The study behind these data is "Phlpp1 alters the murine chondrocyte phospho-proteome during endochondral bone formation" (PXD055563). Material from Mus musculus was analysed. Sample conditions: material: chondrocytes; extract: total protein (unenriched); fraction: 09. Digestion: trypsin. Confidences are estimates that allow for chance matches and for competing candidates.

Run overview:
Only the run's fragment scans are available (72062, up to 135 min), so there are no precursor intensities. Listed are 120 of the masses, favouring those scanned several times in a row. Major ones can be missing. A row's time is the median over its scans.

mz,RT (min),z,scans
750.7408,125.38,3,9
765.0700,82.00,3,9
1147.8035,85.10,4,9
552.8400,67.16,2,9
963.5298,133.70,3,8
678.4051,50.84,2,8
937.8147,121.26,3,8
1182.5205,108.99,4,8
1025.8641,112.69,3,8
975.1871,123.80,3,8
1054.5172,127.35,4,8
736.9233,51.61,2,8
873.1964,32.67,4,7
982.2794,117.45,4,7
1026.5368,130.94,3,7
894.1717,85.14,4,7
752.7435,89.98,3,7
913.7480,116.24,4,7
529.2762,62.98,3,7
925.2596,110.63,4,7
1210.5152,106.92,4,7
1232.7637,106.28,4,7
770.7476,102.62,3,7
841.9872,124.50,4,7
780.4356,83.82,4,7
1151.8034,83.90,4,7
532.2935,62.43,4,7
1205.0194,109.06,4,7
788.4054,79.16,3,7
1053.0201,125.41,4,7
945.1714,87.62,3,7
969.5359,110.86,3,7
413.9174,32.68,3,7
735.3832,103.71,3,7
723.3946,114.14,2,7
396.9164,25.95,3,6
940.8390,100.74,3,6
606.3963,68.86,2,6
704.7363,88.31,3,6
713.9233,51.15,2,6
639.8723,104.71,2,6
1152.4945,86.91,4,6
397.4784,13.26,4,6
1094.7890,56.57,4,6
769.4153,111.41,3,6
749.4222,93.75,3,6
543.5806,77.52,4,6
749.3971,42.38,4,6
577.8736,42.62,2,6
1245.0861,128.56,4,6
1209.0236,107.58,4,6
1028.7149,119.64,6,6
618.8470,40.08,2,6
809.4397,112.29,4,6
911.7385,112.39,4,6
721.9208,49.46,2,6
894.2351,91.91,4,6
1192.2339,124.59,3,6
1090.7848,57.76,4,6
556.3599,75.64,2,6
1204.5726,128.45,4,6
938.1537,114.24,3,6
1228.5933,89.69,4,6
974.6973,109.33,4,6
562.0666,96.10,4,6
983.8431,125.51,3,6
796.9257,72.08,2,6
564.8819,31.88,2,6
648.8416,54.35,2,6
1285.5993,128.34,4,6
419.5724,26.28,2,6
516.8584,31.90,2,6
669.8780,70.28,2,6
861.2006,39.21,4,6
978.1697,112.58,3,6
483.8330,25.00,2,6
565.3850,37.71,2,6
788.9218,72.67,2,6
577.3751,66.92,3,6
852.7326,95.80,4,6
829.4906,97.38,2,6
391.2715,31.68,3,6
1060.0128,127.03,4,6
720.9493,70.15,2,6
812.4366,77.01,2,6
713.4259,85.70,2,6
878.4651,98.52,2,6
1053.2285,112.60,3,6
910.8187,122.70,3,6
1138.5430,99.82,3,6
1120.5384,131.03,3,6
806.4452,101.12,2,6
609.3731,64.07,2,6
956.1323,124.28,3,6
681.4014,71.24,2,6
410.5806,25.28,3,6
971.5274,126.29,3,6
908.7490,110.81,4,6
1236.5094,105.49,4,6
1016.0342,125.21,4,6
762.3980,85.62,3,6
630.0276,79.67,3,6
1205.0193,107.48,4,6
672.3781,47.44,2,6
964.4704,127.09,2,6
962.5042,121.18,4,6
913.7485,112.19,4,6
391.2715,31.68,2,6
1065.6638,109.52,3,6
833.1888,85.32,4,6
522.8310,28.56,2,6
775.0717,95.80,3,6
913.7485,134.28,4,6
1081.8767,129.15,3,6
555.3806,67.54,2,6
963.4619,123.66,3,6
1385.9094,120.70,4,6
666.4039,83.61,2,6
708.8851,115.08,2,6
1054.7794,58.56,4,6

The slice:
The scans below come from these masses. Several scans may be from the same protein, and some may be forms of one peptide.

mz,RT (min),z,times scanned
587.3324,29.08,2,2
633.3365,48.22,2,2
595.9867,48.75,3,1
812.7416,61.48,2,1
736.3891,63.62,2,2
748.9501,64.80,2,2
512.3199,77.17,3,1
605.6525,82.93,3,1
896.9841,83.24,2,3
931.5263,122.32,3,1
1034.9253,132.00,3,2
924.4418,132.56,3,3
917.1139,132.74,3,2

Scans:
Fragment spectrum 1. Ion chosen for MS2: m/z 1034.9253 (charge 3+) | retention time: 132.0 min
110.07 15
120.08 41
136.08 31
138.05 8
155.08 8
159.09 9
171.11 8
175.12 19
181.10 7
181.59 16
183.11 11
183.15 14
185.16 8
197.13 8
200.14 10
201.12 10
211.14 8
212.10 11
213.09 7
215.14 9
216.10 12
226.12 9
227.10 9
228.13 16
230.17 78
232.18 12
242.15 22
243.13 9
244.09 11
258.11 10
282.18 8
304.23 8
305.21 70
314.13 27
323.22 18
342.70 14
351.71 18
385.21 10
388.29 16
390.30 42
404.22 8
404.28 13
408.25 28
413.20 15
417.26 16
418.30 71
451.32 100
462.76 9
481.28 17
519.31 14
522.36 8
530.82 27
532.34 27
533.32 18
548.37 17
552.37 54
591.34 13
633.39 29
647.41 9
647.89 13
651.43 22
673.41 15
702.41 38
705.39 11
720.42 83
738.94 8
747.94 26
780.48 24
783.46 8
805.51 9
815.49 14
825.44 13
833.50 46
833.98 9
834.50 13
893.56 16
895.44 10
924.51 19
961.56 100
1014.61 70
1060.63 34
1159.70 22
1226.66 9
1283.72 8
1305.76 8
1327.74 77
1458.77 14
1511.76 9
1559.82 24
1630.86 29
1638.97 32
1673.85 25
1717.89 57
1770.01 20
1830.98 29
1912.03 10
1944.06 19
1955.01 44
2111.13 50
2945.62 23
Annotated peaks: internal SI-H2O (183.11) | internal QV-CO (200.14) | internal SI (201.12) | internal LE-CO (215.14) | internal NT (216.10) | internal QV (228.13) | internal IQ (242.15) | internal LE (243.13) | cleaved tag (305.21) | a1+ (390.30) | b1+ (418.30) | y1+ (451.32) | b2+ (532.34) | y2+ (552.37) | b3+ (633.39) | y3+ (651.43) | b4-H2O+ (702.41) | b4+ (720.42) | y4+ (780.48) | a5+ (805.51) | b5-H2O+ (815.49) | b5+ (833.50) | y5+ (893.56) | b6+ (961.56) | b7+ (1060.63) | b8+ (1159.70) | y9+ (1327.74) | y10+ (1458.77) | y11+ (1559.82) | y12+ (1630.86) | y13+ (1717.89) | y14+ (1830.98) | y15+ (1944.06) | b17+ (2111.13)
First choice: (+304.21)-LNTSIQVVLLSATMPTDVLEVTK(+304.21) + a sodium ion in place of a proton (+21.982 Da) (site open)
P(correct): 90%
Next best: none
Source protein: Eukaryotic initiation factor 4A-II (Eif4a2, P10630)

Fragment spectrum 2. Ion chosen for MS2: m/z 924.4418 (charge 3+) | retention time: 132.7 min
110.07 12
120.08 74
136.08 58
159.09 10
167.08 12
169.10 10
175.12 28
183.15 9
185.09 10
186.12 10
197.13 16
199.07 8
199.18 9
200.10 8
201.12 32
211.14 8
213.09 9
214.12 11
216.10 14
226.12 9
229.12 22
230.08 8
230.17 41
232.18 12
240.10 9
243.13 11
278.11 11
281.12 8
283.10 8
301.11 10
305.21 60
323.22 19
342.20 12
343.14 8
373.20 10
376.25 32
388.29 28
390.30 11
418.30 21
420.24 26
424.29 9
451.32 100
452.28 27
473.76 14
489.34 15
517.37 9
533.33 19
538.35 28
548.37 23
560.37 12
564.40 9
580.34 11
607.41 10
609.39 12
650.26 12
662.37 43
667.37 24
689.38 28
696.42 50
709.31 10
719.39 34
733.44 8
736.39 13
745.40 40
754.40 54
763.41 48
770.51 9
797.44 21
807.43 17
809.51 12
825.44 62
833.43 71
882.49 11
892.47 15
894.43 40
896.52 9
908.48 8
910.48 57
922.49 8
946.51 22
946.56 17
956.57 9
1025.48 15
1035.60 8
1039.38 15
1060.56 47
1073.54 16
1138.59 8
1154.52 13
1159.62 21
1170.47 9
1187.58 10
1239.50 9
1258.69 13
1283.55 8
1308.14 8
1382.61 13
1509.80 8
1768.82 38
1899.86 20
Annotated peaks: imm F (120.08) | imm Y (136.08) | cleaved tag (305.21) | y3-H2O+ (342.20) | internal PMN (343.14) | b1+ (420.24) | b2+ (533.33) | b3+ (662.37) | b4-H2O+ (745.40) | b4+ (763.41) | a5+ (882.49) | b5-H2O+ (892.47) | b5+ (910.48) | b6+ (1073.54) | b7+ (1187.58) | y11+ (1283.55) | b12+ (1768.82) | b13+ (1899.86)
First choice: (+304.21)-DIETFYNTTVEEMPMNVADLI, carrying a sodium ion in place of a proton (+21.982 Da) at an undetermined site
P(correct): 90%
Next best: none
Source protein: Eukaryotic initiation factor 4A-II (Eif4a2, P10630)

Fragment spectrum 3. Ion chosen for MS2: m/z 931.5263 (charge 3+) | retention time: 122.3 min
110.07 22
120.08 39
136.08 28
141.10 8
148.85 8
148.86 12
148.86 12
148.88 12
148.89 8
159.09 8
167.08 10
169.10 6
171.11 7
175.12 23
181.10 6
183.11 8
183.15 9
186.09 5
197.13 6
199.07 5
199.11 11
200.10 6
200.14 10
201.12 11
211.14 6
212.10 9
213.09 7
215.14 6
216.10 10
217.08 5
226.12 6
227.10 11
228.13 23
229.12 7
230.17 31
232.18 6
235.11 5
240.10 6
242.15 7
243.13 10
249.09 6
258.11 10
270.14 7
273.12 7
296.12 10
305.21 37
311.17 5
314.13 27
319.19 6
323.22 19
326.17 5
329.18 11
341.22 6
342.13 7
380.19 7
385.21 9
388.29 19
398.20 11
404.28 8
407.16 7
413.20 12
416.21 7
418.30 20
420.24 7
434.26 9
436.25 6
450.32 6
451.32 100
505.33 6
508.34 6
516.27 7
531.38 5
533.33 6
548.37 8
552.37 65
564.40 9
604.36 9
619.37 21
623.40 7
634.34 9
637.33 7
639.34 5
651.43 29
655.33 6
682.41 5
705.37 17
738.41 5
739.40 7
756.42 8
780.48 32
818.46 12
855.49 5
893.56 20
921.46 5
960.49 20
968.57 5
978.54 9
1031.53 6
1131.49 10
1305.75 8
Relative to scan 1, the neutral mass is about 310.20 Da lighter. Shared peaks include that scan's y1+, y2+, y3+, y4+ and y5+.
Annotated peaks: a2+ (200.14) | b2+ (228.13) | internal PTD-H2O (296.12) | cleaved tag (305.21) | b3-H2O+ (311.17) | internal PTD (314.13) | b3+ (329.18) | internal IQV (341.22) | b4-H2O+ (398.20) | internal SATM(+15.99) (407.16) | internal PTDV (413.20) | b4+ (416.21) | y1+ (451.32) | y2+ (552.37) | b6-H2O+ (639.34) | y3+ (651.43) | internal PTDVLE (655.33) | b7-H2O+ (738.41) | b7-NH3+ (739.40) | b7+ (756.42) | y4+ (780.48) | b8+ (855.49) | y5+ (893.56) | b9+ (968.57) | y9+ (1305.75)
First choice: LNTSIQVVLLSATM(+15.99)PTDVLEVTK(+304.21)
P(correct): 95%
Next best: none
Source protein: Eukaryotic initiation factor 4A-II (Eif4a2, P10630)

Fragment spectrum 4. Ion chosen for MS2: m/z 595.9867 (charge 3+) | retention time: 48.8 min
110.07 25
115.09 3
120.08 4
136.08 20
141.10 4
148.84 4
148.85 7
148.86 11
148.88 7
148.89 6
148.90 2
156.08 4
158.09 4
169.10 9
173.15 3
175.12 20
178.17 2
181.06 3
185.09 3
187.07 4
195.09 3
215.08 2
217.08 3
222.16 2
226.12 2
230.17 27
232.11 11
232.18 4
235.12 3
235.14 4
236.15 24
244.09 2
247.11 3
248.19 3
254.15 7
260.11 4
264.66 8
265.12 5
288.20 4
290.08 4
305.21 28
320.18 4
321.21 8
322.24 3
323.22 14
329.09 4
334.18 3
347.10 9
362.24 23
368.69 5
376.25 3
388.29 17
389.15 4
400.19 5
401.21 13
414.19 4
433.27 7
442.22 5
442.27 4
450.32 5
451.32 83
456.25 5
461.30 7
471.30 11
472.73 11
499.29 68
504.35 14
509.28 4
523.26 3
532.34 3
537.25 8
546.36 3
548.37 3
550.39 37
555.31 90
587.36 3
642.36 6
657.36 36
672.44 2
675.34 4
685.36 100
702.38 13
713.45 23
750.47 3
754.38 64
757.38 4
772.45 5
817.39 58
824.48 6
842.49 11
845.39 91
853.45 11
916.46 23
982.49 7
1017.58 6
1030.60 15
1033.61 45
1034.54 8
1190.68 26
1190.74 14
Annotated peaks: imm H (110.07) | imm Y (136.08) | cleaved tag (305.21) | internal GEC(+57.02)-H2O (329.09) | b4-H2O++ (334.18) | internal GEC(+57.02) (347.10) | b1+ (362.24) | internal EC(+57.02)V (389.15) | b5-H2O++ (414.19) | y1+ (451.32) | a2+ (471.30) | b6++ (472.73) | b2+ (499.29) | b7++ (537.25) | y2+ (550.39) | a4+ (657.36) | b4+ (685.36) | y3+ (713.45) | a5+ (817.39) | y4-H2O+ (824.48) | y4+ (842.49) | b5+ (845.39)
First choice: (+304.21)-GHGEC(+57.02)VEYVK(+304.21)
P(correct): 99%
Next best: none
Source protein: Histone deacetylase 3 (Hdac3, O88895)

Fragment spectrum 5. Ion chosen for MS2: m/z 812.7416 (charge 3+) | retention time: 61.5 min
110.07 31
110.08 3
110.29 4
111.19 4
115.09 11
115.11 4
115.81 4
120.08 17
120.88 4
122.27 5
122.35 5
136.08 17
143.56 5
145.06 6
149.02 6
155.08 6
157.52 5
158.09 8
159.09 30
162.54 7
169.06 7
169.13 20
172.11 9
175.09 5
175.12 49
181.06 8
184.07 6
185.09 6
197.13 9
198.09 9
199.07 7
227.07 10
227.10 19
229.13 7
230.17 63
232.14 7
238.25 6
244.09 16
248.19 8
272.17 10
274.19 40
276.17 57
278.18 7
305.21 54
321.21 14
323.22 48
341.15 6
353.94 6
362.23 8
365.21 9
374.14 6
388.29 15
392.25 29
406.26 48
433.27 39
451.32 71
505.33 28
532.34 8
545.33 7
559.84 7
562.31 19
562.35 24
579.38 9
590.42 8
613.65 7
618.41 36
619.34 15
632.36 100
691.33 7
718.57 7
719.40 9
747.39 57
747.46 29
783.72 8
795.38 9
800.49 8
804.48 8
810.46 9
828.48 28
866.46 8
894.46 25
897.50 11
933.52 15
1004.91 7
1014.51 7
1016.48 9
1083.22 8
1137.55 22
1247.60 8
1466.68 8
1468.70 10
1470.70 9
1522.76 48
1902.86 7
Annotated peaks: imm F (120.08) | imm W (159.09) | cleaved tag (305.21) | b1+ (433.27) | y1+ (451.32) | b2+ (562.31) | y2-NH3+ (562.35) | y2+ (579.38) | b3+ (619.34) | a4+ (719.40) | b4+ (747.39) | y5+ (810.46) | a5+ (866.46) | b5+ (894.46) | y6+ (897.50) | b7+ (1137.55) | b8-H2O+ (1247.60)
First choice: (+304.21)-QEGQFQDQSWSSGSQK(+304.21) via the M+1 peak
P(correct): 99%
Next best: none
Source protein: Ubiquitin carboxyl-terminal hydrolase 36 (Usp36, B1AQJ2)

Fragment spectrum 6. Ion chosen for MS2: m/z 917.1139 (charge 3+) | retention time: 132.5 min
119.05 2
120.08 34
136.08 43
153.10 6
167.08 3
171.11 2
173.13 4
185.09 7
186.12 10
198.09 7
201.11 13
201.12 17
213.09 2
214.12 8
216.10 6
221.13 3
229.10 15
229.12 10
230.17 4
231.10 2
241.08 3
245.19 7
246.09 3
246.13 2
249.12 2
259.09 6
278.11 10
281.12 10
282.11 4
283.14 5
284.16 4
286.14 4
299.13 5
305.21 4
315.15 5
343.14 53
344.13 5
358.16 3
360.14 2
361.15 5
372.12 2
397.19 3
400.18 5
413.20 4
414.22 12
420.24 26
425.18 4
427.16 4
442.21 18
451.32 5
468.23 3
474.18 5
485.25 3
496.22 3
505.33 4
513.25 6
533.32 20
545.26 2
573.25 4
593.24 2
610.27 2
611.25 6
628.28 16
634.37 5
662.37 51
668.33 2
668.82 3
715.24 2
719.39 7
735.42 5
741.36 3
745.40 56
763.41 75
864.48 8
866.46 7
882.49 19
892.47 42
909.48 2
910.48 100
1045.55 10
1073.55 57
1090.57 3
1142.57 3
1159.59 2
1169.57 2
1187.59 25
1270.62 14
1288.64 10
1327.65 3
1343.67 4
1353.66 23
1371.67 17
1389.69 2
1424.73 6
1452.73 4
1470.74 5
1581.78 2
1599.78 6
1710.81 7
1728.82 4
Relative to scan 2, the neutral mass is about 21.98 Da lighter. Shared peaks include scan 2's b1+, b2+, b3+, b4+, b5+, b6+ and b7+.
Annotated peaks: imm F (120.08) | imm Y (136.08) | internal VA (171.11) | internal TV-CO (173.13) | internal NV-CO (186.12) | internal NT-H2O (198.09) | internal MP-CO (201.11) | internal TV (201.12) | internal ET-H2O (213.09) | internal NV (214.12) | internal NT (216.10) | internal TF-CO (221.13) | internal MP (229.10) | internal VE (229.12) | internal ET (231.10) | internal EE-H2O (241.08) | y2+ (245.19) | internal MN (246.09) | internal TF (249.12) | internal EE (259.09) | internal YN (278.11) | internal VAD (286.14) | cleaved tag (305.21) | internal PMN (343.14) | internal VEE (358.16) | internal MPM (360.14) | internal NVAD (400.18) | b1+ (420.24) | internal FYN (425.18) | internal PMNV (442.21) | internal MPMN (474.18) | a2+ (505.33) | internal PMNVA (513.25) | b2+ (533.32) | internal PMNVAD (628.28) | a3+ (634.37) | b3+ (662.37) | a4+ (735.42) | b4-H2O+ (745.40) | b4+ (763.41) | a5+ (882.49) | b5-H2O+ (892.47) | b5+ (910.48) | a6+ (1045.55) | b6+ (1073.55) | a7+ (1159.59) | b7-H2O+ (1169.57) | b7+ (1187.59) | b8-H2O+ (1270.62) | b8+ (1288.64) | b9-H2O+ (1371.67) | b9+ (1389.69) | b10-H2O+ (1470.74) | b11-H2O+ (1599.78) | b12-H2O+ (1728.82)
First choice: (+304.21)-DIETFYNTTVEEMPMNVADLI
P(correct): 99%
Next best: none
Source protein: Eukaryotic initiation factor 4A-II (Eif4a2, P10630)

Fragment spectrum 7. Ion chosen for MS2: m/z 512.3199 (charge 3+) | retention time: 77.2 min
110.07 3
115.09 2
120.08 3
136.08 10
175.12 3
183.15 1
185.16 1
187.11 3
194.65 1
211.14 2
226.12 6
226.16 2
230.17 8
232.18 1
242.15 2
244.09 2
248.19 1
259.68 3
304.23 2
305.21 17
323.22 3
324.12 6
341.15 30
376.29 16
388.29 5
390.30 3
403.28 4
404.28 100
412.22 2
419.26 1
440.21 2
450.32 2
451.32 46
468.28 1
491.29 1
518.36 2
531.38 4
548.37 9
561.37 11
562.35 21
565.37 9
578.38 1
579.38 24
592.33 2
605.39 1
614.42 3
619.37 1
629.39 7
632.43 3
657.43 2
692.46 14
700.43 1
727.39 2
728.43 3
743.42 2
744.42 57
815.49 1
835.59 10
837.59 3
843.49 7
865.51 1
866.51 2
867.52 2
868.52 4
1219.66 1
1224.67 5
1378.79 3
Annotated peaks: internal PQ (226.12) | y1++ (226.16) | internal LQ (242.15) | internal QD (244.09) | cleaved tag (305.21) | internal PQD (341.15) | a1+ (376.29) | b1+ (404.28) | internal PQDV (440.21) | y1+ (451.32) | y2-H2O+ (561.37) | y2-NH3+ (562.35) | y2+ (579.38) | b3+ (629.39) | y3+ (692.46) | b4-NH3+ (727.39) | b4+ (744.42) | a5+ (815.49) | b5+ (843.49)
First choice: (+304.21)-VPQDVLQK(+304.21)
P(correct): 99%
Next best: none
Source protein: Selenide, water dikinase 1 (Sephs1, Q8BH69)

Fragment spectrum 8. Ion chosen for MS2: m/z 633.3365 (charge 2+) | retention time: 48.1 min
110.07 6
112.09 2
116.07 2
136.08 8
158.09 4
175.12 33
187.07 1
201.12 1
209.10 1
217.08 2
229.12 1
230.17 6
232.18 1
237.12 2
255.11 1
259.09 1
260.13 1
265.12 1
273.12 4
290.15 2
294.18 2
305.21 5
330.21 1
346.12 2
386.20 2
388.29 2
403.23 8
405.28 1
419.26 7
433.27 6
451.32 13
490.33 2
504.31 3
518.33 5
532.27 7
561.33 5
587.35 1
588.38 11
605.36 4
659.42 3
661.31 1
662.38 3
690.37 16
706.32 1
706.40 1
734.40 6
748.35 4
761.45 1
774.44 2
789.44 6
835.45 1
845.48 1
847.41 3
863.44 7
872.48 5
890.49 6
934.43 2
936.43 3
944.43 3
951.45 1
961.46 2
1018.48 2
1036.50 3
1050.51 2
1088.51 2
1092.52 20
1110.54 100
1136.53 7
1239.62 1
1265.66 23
Annotated peaks: imm R-NH3 (112.09) | y1-NH3+ (158.09) | y1+ (175.12) | y2-NH3+ (273.12) | y2+ (290.15) | cleaved tag (305.21) | internal SEE (346.12) | y3-NH3+ (386.20) | y3+ (403.23) | b1+ (419.26) | a2+ (490.33) | b2+ (518.33) | y4+ (532.27) | b3-H2O+ (587.35) | b3+ (605.36) | y5+ (661.31) | a4+ (706.40) | b4+ (734.40) | y6+ (748.35) | a5+ (835.45) | y7+ (847.41) | b5+ (863.44) | prec+ (1265.66)
First choice: (+304.21)-NVSEELDR
P(correct): 99%
Next best: none
Source protein: Splicing factor 3B subunit 3 (Sf3b3, Q921M3)
Likely interfering peptide: (+304.21)-QAGEVTYADAHK(+304.21) (3+, m/z 633.35): y1+ (451.32) | b2+ (504.31) | b3+ (561.33) | y2+ (588.38) | y3+ (659.42) | b4+ (690.37) | y4+ (774.44) | b5+ (789.44) | y5+ (845.48) | b6+ (890.49) | b9+ (1239.62)

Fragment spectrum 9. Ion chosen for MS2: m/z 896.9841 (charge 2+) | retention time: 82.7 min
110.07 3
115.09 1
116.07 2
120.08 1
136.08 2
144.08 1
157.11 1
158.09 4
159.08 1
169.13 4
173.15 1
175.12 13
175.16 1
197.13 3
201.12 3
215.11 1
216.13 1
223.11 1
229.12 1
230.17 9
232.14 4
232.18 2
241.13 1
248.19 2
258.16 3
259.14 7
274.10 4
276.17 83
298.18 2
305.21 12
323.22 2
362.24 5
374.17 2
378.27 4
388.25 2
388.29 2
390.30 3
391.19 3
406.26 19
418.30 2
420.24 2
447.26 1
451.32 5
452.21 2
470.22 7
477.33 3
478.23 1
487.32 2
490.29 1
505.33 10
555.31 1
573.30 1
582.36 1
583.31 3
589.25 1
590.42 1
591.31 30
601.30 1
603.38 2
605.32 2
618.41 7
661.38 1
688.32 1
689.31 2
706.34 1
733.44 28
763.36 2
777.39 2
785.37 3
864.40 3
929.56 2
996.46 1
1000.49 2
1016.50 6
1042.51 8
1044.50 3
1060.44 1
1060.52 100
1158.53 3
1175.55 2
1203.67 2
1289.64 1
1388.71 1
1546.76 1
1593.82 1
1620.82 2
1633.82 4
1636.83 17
Annotated peaks: y1-H2O+ (157.11) | y1-NH3+ (158.09) | internal TG (159.08) | internal PV-CO (169.13) | y1+ (175.12) | internal PV (197.13) | internal VT (201.12) | internal LD (229.12) | y2-H2O+ (258.16) | y2-NH3+ (259.14) | internal TGD (274.10) | y2+ (276.17) | internal PVT (298.18) | cleaved tag (305.21) | y3-NH3+ (374.17) | a1+ (378.27) | y3+ (391.19) | b1+ (406.26) | internal PVTGD (470.22) | a2+ (477.33) | y4+ (478.23) | b2-H2O+ (487.32) | b2+ (505.33) | y5-H2O+ (573.30) | internal PVTGDL (583.31) | a3+ (590.42) | y5+ (591.31) | b3+ (618.41) | y6-H2O+ (688.32) | y6-NH3+ (689.31) | y6+ (706.34) | b4+ (733.44) | y7+ (763.36) | y8+ (864.40) | b6+ (929.56) | y10-H2O+ (1042.51) | y10+ (1060.52) | y11-NH3+ (1158.53) | y11+ (1175.55)
First choice: (+304.21)-TVLDPVTGDLSDTR
P(correct): 99%
Next best: none
Source protein: Splicing factor 3B subunit 3 (Sf3b3, Q921M3)

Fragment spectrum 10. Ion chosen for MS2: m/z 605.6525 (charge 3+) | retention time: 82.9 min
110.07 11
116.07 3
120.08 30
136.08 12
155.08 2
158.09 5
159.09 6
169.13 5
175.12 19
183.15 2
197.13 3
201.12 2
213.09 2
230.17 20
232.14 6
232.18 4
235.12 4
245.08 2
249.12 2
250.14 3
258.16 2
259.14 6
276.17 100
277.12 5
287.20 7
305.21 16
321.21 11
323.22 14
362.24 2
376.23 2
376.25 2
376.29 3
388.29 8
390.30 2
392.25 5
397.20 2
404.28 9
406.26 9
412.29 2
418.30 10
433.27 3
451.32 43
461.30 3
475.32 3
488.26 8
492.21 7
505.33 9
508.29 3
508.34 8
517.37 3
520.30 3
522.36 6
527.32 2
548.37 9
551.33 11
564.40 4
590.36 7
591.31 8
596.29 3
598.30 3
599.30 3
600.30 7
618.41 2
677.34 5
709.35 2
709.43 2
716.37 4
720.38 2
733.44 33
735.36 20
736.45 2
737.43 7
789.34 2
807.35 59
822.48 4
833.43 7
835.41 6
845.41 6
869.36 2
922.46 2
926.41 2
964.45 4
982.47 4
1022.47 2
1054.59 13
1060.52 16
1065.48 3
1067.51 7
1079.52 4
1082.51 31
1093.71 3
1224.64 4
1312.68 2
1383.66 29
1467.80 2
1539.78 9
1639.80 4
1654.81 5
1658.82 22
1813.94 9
Relative to scan 9, this peptide measures about 21.98 Da heavier. Recurring here: that scan's b1+, b2+, b3+, b4+, y1+, y2+ and y5+. Shifted by that mass: that scan's y10+ to 1082.51.
Annotated peaks: y1-NH3+ (158.09) | y1+ (175.12) | y2-H2O+ (258.16) | y2-NH3+ (259.14) | y2+ (276.17) | cleaved tag (305.21) | b1+ (406.26) | internal PVTGD(+21.98) (492.21) | b2+ (505.33) | y5+ (591.31) | b3+ (618.41) | b4+ (733.44) | y8-NH3+ (869.36) | y10-NH3+ (1065.48) | y10+ (1082.51) | b9+ (1224.64) | b12+ (1539.78)
First choice: (+304.21)-TVLDPVTGDLSDTR, carrying a sodium ion in place of a proton (+21.982 Da) at an undetermined site
P(correct): 90%
Next best: none
Source protein: Splicing factor 3B subunit 3 (Sf3b3, Q921M3)

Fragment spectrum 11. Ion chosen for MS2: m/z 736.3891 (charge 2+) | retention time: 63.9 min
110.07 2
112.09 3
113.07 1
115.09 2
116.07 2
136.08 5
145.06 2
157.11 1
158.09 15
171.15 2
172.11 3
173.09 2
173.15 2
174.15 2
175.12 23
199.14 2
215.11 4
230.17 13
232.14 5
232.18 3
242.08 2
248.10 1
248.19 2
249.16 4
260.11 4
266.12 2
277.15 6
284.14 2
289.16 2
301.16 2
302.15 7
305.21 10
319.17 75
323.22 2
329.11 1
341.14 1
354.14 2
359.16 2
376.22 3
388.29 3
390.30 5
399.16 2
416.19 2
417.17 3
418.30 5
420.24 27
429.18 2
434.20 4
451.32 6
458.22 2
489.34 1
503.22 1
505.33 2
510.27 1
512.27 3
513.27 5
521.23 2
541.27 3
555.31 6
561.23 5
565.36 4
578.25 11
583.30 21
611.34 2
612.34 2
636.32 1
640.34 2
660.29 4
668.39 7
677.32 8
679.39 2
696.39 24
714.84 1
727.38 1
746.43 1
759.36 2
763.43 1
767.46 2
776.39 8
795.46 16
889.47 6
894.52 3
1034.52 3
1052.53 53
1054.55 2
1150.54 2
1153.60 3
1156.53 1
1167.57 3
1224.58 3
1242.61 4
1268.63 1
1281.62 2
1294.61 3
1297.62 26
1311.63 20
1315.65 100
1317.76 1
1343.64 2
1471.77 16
Annotated peaks: imm R-NH3 (112.09) | imm Y (136.08) | internal GS (145.06) | y1-H2O+ (157.11) | y1-NH3+ (158.09) | internal VV-CO (171.15) | y1+ (175.12) | internal VV (199.14) | y2-NH3+ (215.11) | y2+ (232.14) | internal YI-CO (249.16) | internal YI (277.15) | y3-H2O+ (301.16) | y3-NH3+ (302.15) | cleaved tag (305.21) | y3+ (319.17) | internal VGSD (359.16) | internal YIV (376.22) | y4-H2O+ (416.19) | y4-NH3+ (417.17) | b1+ (420.24) | y4+ (434.20) | y5-H2O+ (503.22) | y5+ (521.23) | a2+ (555.31) | y6-NH3+ (561.23) | y6+ (578.25) | b2+ (583.30) | y7-NH3+ (660.29) | a3+ (668.39) | y7+ (677.32) | b3+ (696.39) | prec-H2O++ (727.38) | y8-NH3+ (759.36) | a4+ (767.46) | y8+ (776.39) | b4+ (795.46) | y9+ (889.47) | b5+ (894.52) | y10-H2O+ (1034.52) | y10+ (1052.53) | b8+ (1153.60) | prec+ (1471.77)
First choice: (+304.21)-DYIVVGSDSGR
P(correct): 99%
Next best: none
Source protein: Splicing factor 3B subunit 3 (Sf3b3, Q921M3)

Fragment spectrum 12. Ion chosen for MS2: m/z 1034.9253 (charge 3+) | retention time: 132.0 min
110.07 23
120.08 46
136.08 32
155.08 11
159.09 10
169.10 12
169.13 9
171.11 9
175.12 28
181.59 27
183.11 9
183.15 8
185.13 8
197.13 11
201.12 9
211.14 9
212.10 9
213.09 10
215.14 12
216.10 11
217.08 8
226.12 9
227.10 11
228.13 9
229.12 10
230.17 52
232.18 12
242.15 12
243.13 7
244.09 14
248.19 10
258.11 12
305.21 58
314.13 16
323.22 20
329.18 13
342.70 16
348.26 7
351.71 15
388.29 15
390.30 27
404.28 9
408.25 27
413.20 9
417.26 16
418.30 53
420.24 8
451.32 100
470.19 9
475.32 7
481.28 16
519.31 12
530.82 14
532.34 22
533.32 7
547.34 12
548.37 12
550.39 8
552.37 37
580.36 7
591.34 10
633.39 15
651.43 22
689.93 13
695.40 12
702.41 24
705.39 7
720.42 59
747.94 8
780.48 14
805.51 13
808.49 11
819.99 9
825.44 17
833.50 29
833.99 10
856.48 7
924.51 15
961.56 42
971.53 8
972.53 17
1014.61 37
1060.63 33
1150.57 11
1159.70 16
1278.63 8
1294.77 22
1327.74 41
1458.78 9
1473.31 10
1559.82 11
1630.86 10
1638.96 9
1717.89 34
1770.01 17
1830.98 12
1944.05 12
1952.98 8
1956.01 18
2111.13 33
Same precursor as scan 1 and at about the same time. Shared peaks include scan 1's y4+, y9+, y10+, y11+, y12+, y13+, y14+ and y15+.
Annotated peaks: cleaved tag (305.21) | internal SIQ (329.18) | a1+ (390.30) | b1+ (418.30) | y1+ (451.32) | b2+ (532.34) | y2+ (552.37) | b3+ (633.39) | y3+ (651.43) | b4-H2O+ (702.41) | b4+ (720.42) | y4+ (780.48) | a5+ (805.51) | b5+ (833.50) | b6+ (961.56) | y15++ (972.53) | b7+ (1060.63) | b8+ (1159.70) | y9+ (1327.74) | y10+ (1458.78) | y11+ (1559.82) | y12+ (1630.86) | y13+ (1717.89) | y14+ (1830.98) | y15+ (1944.05) | b17+ (2111.13)
First choice: (+304.21)-LNTSIQVVLLSATMPTDVLEVTK(+304.21) with a sodium ion in place of a proton (+21.982 Da); the site is not settled
P(correct): 90%
Next best: none
Source protein: Eukaryotic initiation factor 4A-II (Eif4a2, P10630)

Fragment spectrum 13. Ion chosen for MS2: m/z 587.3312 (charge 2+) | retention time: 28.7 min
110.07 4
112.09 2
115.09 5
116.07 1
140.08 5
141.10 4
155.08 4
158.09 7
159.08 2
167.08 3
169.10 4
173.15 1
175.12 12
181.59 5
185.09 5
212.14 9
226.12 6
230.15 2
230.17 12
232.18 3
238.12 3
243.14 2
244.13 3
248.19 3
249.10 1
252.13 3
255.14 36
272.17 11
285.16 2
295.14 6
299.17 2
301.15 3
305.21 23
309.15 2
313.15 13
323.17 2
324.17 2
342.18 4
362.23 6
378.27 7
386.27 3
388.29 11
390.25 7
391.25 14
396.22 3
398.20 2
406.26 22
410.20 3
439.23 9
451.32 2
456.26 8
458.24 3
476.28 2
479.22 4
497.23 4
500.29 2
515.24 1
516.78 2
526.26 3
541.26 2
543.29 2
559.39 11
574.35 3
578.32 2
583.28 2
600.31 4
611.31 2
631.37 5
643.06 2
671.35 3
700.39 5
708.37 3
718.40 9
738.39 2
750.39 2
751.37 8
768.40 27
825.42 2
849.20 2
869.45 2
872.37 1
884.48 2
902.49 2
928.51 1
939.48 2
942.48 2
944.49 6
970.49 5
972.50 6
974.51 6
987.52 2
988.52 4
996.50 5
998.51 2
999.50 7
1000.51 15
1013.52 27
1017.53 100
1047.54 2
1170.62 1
Annotated peaks: imm R-NH3 (112.09) | y1-NH3+ (158.09) | y1+ (175.12) | internal PAG (226.12) | y2-NH3+ (255.14) | y2+ (272.17) | cleaved tag (305.21) | internal PAGS (313.15) | y3-NH3+ (342.18) | a1+ (378.27) | b1+ (406.26) | internal PAGSP (410.20) | y4-NH3+ (439.23) | y4+ (456.26) | internal PAGSPS (497.23) | y5-NH3+ (526.26) | y5+ (543.29) | b3+ (574.35) | prec-H2O++ (578.32) | y6-NH3+ (583.28) | y6+ (600.31) | b4+ (631.37) | y7+ (671.35) | b5-H2O+ (700.39) | b5+ (718.40) | y8-H2O+ (750.39) | y8-NH3+ (751.37) | y8+ (768.40) | b7-H2O+ (884.48) | b7+ (902.49)
First choice: (+304.21)-TPAGSPSPR
P(correct): 99%
Next best: none
Source protein: Ubiquitin carboxyl-terminal hydrolase 36 (Usp36, B1AQJ2)

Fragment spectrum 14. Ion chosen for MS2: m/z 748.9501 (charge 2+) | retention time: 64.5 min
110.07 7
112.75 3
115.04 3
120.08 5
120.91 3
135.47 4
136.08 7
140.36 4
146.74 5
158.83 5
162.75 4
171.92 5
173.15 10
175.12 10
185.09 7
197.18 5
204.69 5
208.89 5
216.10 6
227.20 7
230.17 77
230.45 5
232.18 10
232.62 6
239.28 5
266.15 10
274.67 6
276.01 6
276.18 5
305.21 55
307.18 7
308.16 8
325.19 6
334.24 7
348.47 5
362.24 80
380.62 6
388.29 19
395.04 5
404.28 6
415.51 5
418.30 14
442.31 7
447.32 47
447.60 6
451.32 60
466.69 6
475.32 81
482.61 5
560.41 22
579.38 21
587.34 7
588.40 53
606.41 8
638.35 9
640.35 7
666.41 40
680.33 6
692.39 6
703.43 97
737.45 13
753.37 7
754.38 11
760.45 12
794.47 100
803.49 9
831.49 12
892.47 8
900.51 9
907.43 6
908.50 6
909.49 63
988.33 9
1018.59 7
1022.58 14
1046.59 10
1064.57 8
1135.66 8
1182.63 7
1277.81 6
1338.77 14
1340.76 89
Annotated peaks: internal SQ (216.10) | cleaved tag (305.21) | a1+ (334.24) | b1+ (362.24) | a2+ (447.32) | y1+ (451.32) | b2+ (475.32) | a3+ (560.41) | y2+ (579.38) | b3+ (588.40) | y3+ (666.41) | b4+ (703.43) | y4+ (737.45) | b5+ (760.45) | y5+ (794.47) | a6+ (803.49) | b6+ (831.49) | y6-NH3+ (892.47) | b7-H2O+ (900.51) | y6+ (909.49) | a8+ (1018.59) | y7+ (1022.58) | b8+ (1046.59) | y8+ (1135.66)
First choice: (+304.21)-GLLN(+0.98)GASQK(+304.21)
P(correct): 99%
Next best: none
Source protein: Splicing factor 3B subunit 3 (Sf3b3, Q921M3)

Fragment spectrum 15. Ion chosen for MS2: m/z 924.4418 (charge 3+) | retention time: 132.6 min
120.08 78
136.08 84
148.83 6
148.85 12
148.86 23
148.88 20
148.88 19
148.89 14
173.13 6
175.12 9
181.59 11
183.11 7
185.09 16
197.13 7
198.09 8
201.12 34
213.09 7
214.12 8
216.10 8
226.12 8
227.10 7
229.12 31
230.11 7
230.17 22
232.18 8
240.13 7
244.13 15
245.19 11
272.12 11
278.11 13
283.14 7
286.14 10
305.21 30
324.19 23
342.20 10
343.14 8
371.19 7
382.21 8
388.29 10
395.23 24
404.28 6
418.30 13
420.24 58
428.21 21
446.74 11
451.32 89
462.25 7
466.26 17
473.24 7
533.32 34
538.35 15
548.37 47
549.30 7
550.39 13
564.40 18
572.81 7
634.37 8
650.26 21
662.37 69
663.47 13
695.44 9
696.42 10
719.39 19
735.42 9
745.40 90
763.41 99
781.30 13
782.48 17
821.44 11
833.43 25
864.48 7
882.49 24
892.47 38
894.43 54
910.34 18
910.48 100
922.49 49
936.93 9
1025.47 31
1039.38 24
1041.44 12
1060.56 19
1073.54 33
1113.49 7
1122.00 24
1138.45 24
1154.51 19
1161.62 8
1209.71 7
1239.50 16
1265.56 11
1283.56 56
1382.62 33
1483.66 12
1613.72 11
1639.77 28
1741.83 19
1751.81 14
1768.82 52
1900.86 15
Same precursor as scan 2 and at about the same time. A modification may sit on another residue here, which would move the fragments between the two sites. Shared peaks include that scan's b1+, b2+, b3+, b4+, b5+, b6+ and y11+.
Annotated peaks: imm F (120.08) | imm Y (136.08) | internal TV-CO (173.13) | internal TV-H2O (183.11) | internal NT-H2O (198.09) | internal TV (201.12) | internal NV (214.12) | internal NT (216.10) | internal VE (229.12) | y2+ (245.19) | internal YN (278.11) | cleaved tag (305.21) | internal PMN (343.14) | b1+ (420.24) | b2+ (533.32) | a3+ (634.37) | internal PMNVAD(+21.98) (650.26) | b3+ (662.37) | a4+ (735.42) | b4-H2O+ (745.40) | b4+ (763.41) | a5+ (882.49) | b5-H2O+ (892.47) | y8+ (894.43) | b5+ (910.48) | y9+ (1025.47) | b6+ (1073.54) | y10+ (1154.51) | y11-H2O+ (1265.56) | y11+ (1283.56) | y12+ (1382.62) | y13+ (1483.66)
First choice: (+304.21)-DIETFYNTTVEEMPMNVADLI with a sodium ion in place of a proton (+21.982 Da) (unlocalised)
P(correct): 90%
Next best: none
Source protein: Eukaryotic initiation factor 4A-II (Eif4a2, P10630)

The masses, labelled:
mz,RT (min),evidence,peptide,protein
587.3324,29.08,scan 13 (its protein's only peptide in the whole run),(+304.21)-TPAGSPSPR,Usp36 (rests on one peptide)
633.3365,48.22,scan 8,(+304.21)-NVSEELDR,Sf3b3
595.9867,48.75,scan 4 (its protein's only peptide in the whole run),(+304.21)-GHGEC(+57.02)VEYVK(+304.21),Hdac3 (rests on one peptide)
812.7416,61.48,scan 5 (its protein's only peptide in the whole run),(+304.21)-QEGQFQDQSWSSGSQK(+304.21) via the M+1 peak,Usp36 (rests on one peptide)
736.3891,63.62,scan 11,(+304.21)-DYIVVGSDSGR,Sf3b3
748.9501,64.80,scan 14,(+304.21)-GLLN(+0.98)GASQK(+304.21),Sf3b3
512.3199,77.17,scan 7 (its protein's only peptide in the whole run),(+304.21)-VPQDVLQK(+304.21),Sephs1 (rests on one peptide)
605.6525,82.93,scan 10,"(+304.21)-TVLDPVTGDLSDTR and a sodium ion in place of a proton (+21.982 Da), position not fixed by the fragments",Sf3b3
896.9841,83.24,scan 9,(+304.21)-TVLDPVTGDLSDTR,Sf3b3
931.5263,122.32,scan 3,LNTSIQVVLLSATM(+15.99)PTDVLEVTK(+304.21),Eif4a2
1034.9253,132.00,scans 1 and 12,(+304.21)-LNTSIQVVLLSATMPTDVLEVTK(+304.21) with a sodium ion in place of a proton (+21.982 Da) (unlocalised),Eif4a2
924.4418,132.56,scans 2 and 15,(+304.21)-DIETFYNTTVEEMPMNVADLI + a sodium ion in place of a proton (+21.982 Da) (site open),Eif4a2
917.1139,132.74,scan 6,(+304.21)-DIETFYNTTVEEMPMNVADLI,Eif4a2

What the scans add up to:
- Scans 1, 2, 3, 6, 12 and 15: 2 peptides of Eukaryotic initiation factor 4A-II (Eif4a2, P10630). These scans cover residues 204-226 and 387-407 of its 407 residues.
- Scans 5 and 13: 2 peptides of Ubiquitin carboxyl-terminal hydrolase 36 (Usp36, B1AQJ2). These scans cover residues 508-516 and 851-866 of its 1098 residues.
- Scans 8, 9, 10, 11 and 14: 4 peptides of Splicing factor 3B subunit 3 (Sf3b3, Q921M3). These scans cover residues 76-86, 677-690, 1080-1088 and 1192-1199 of its 1217 residues.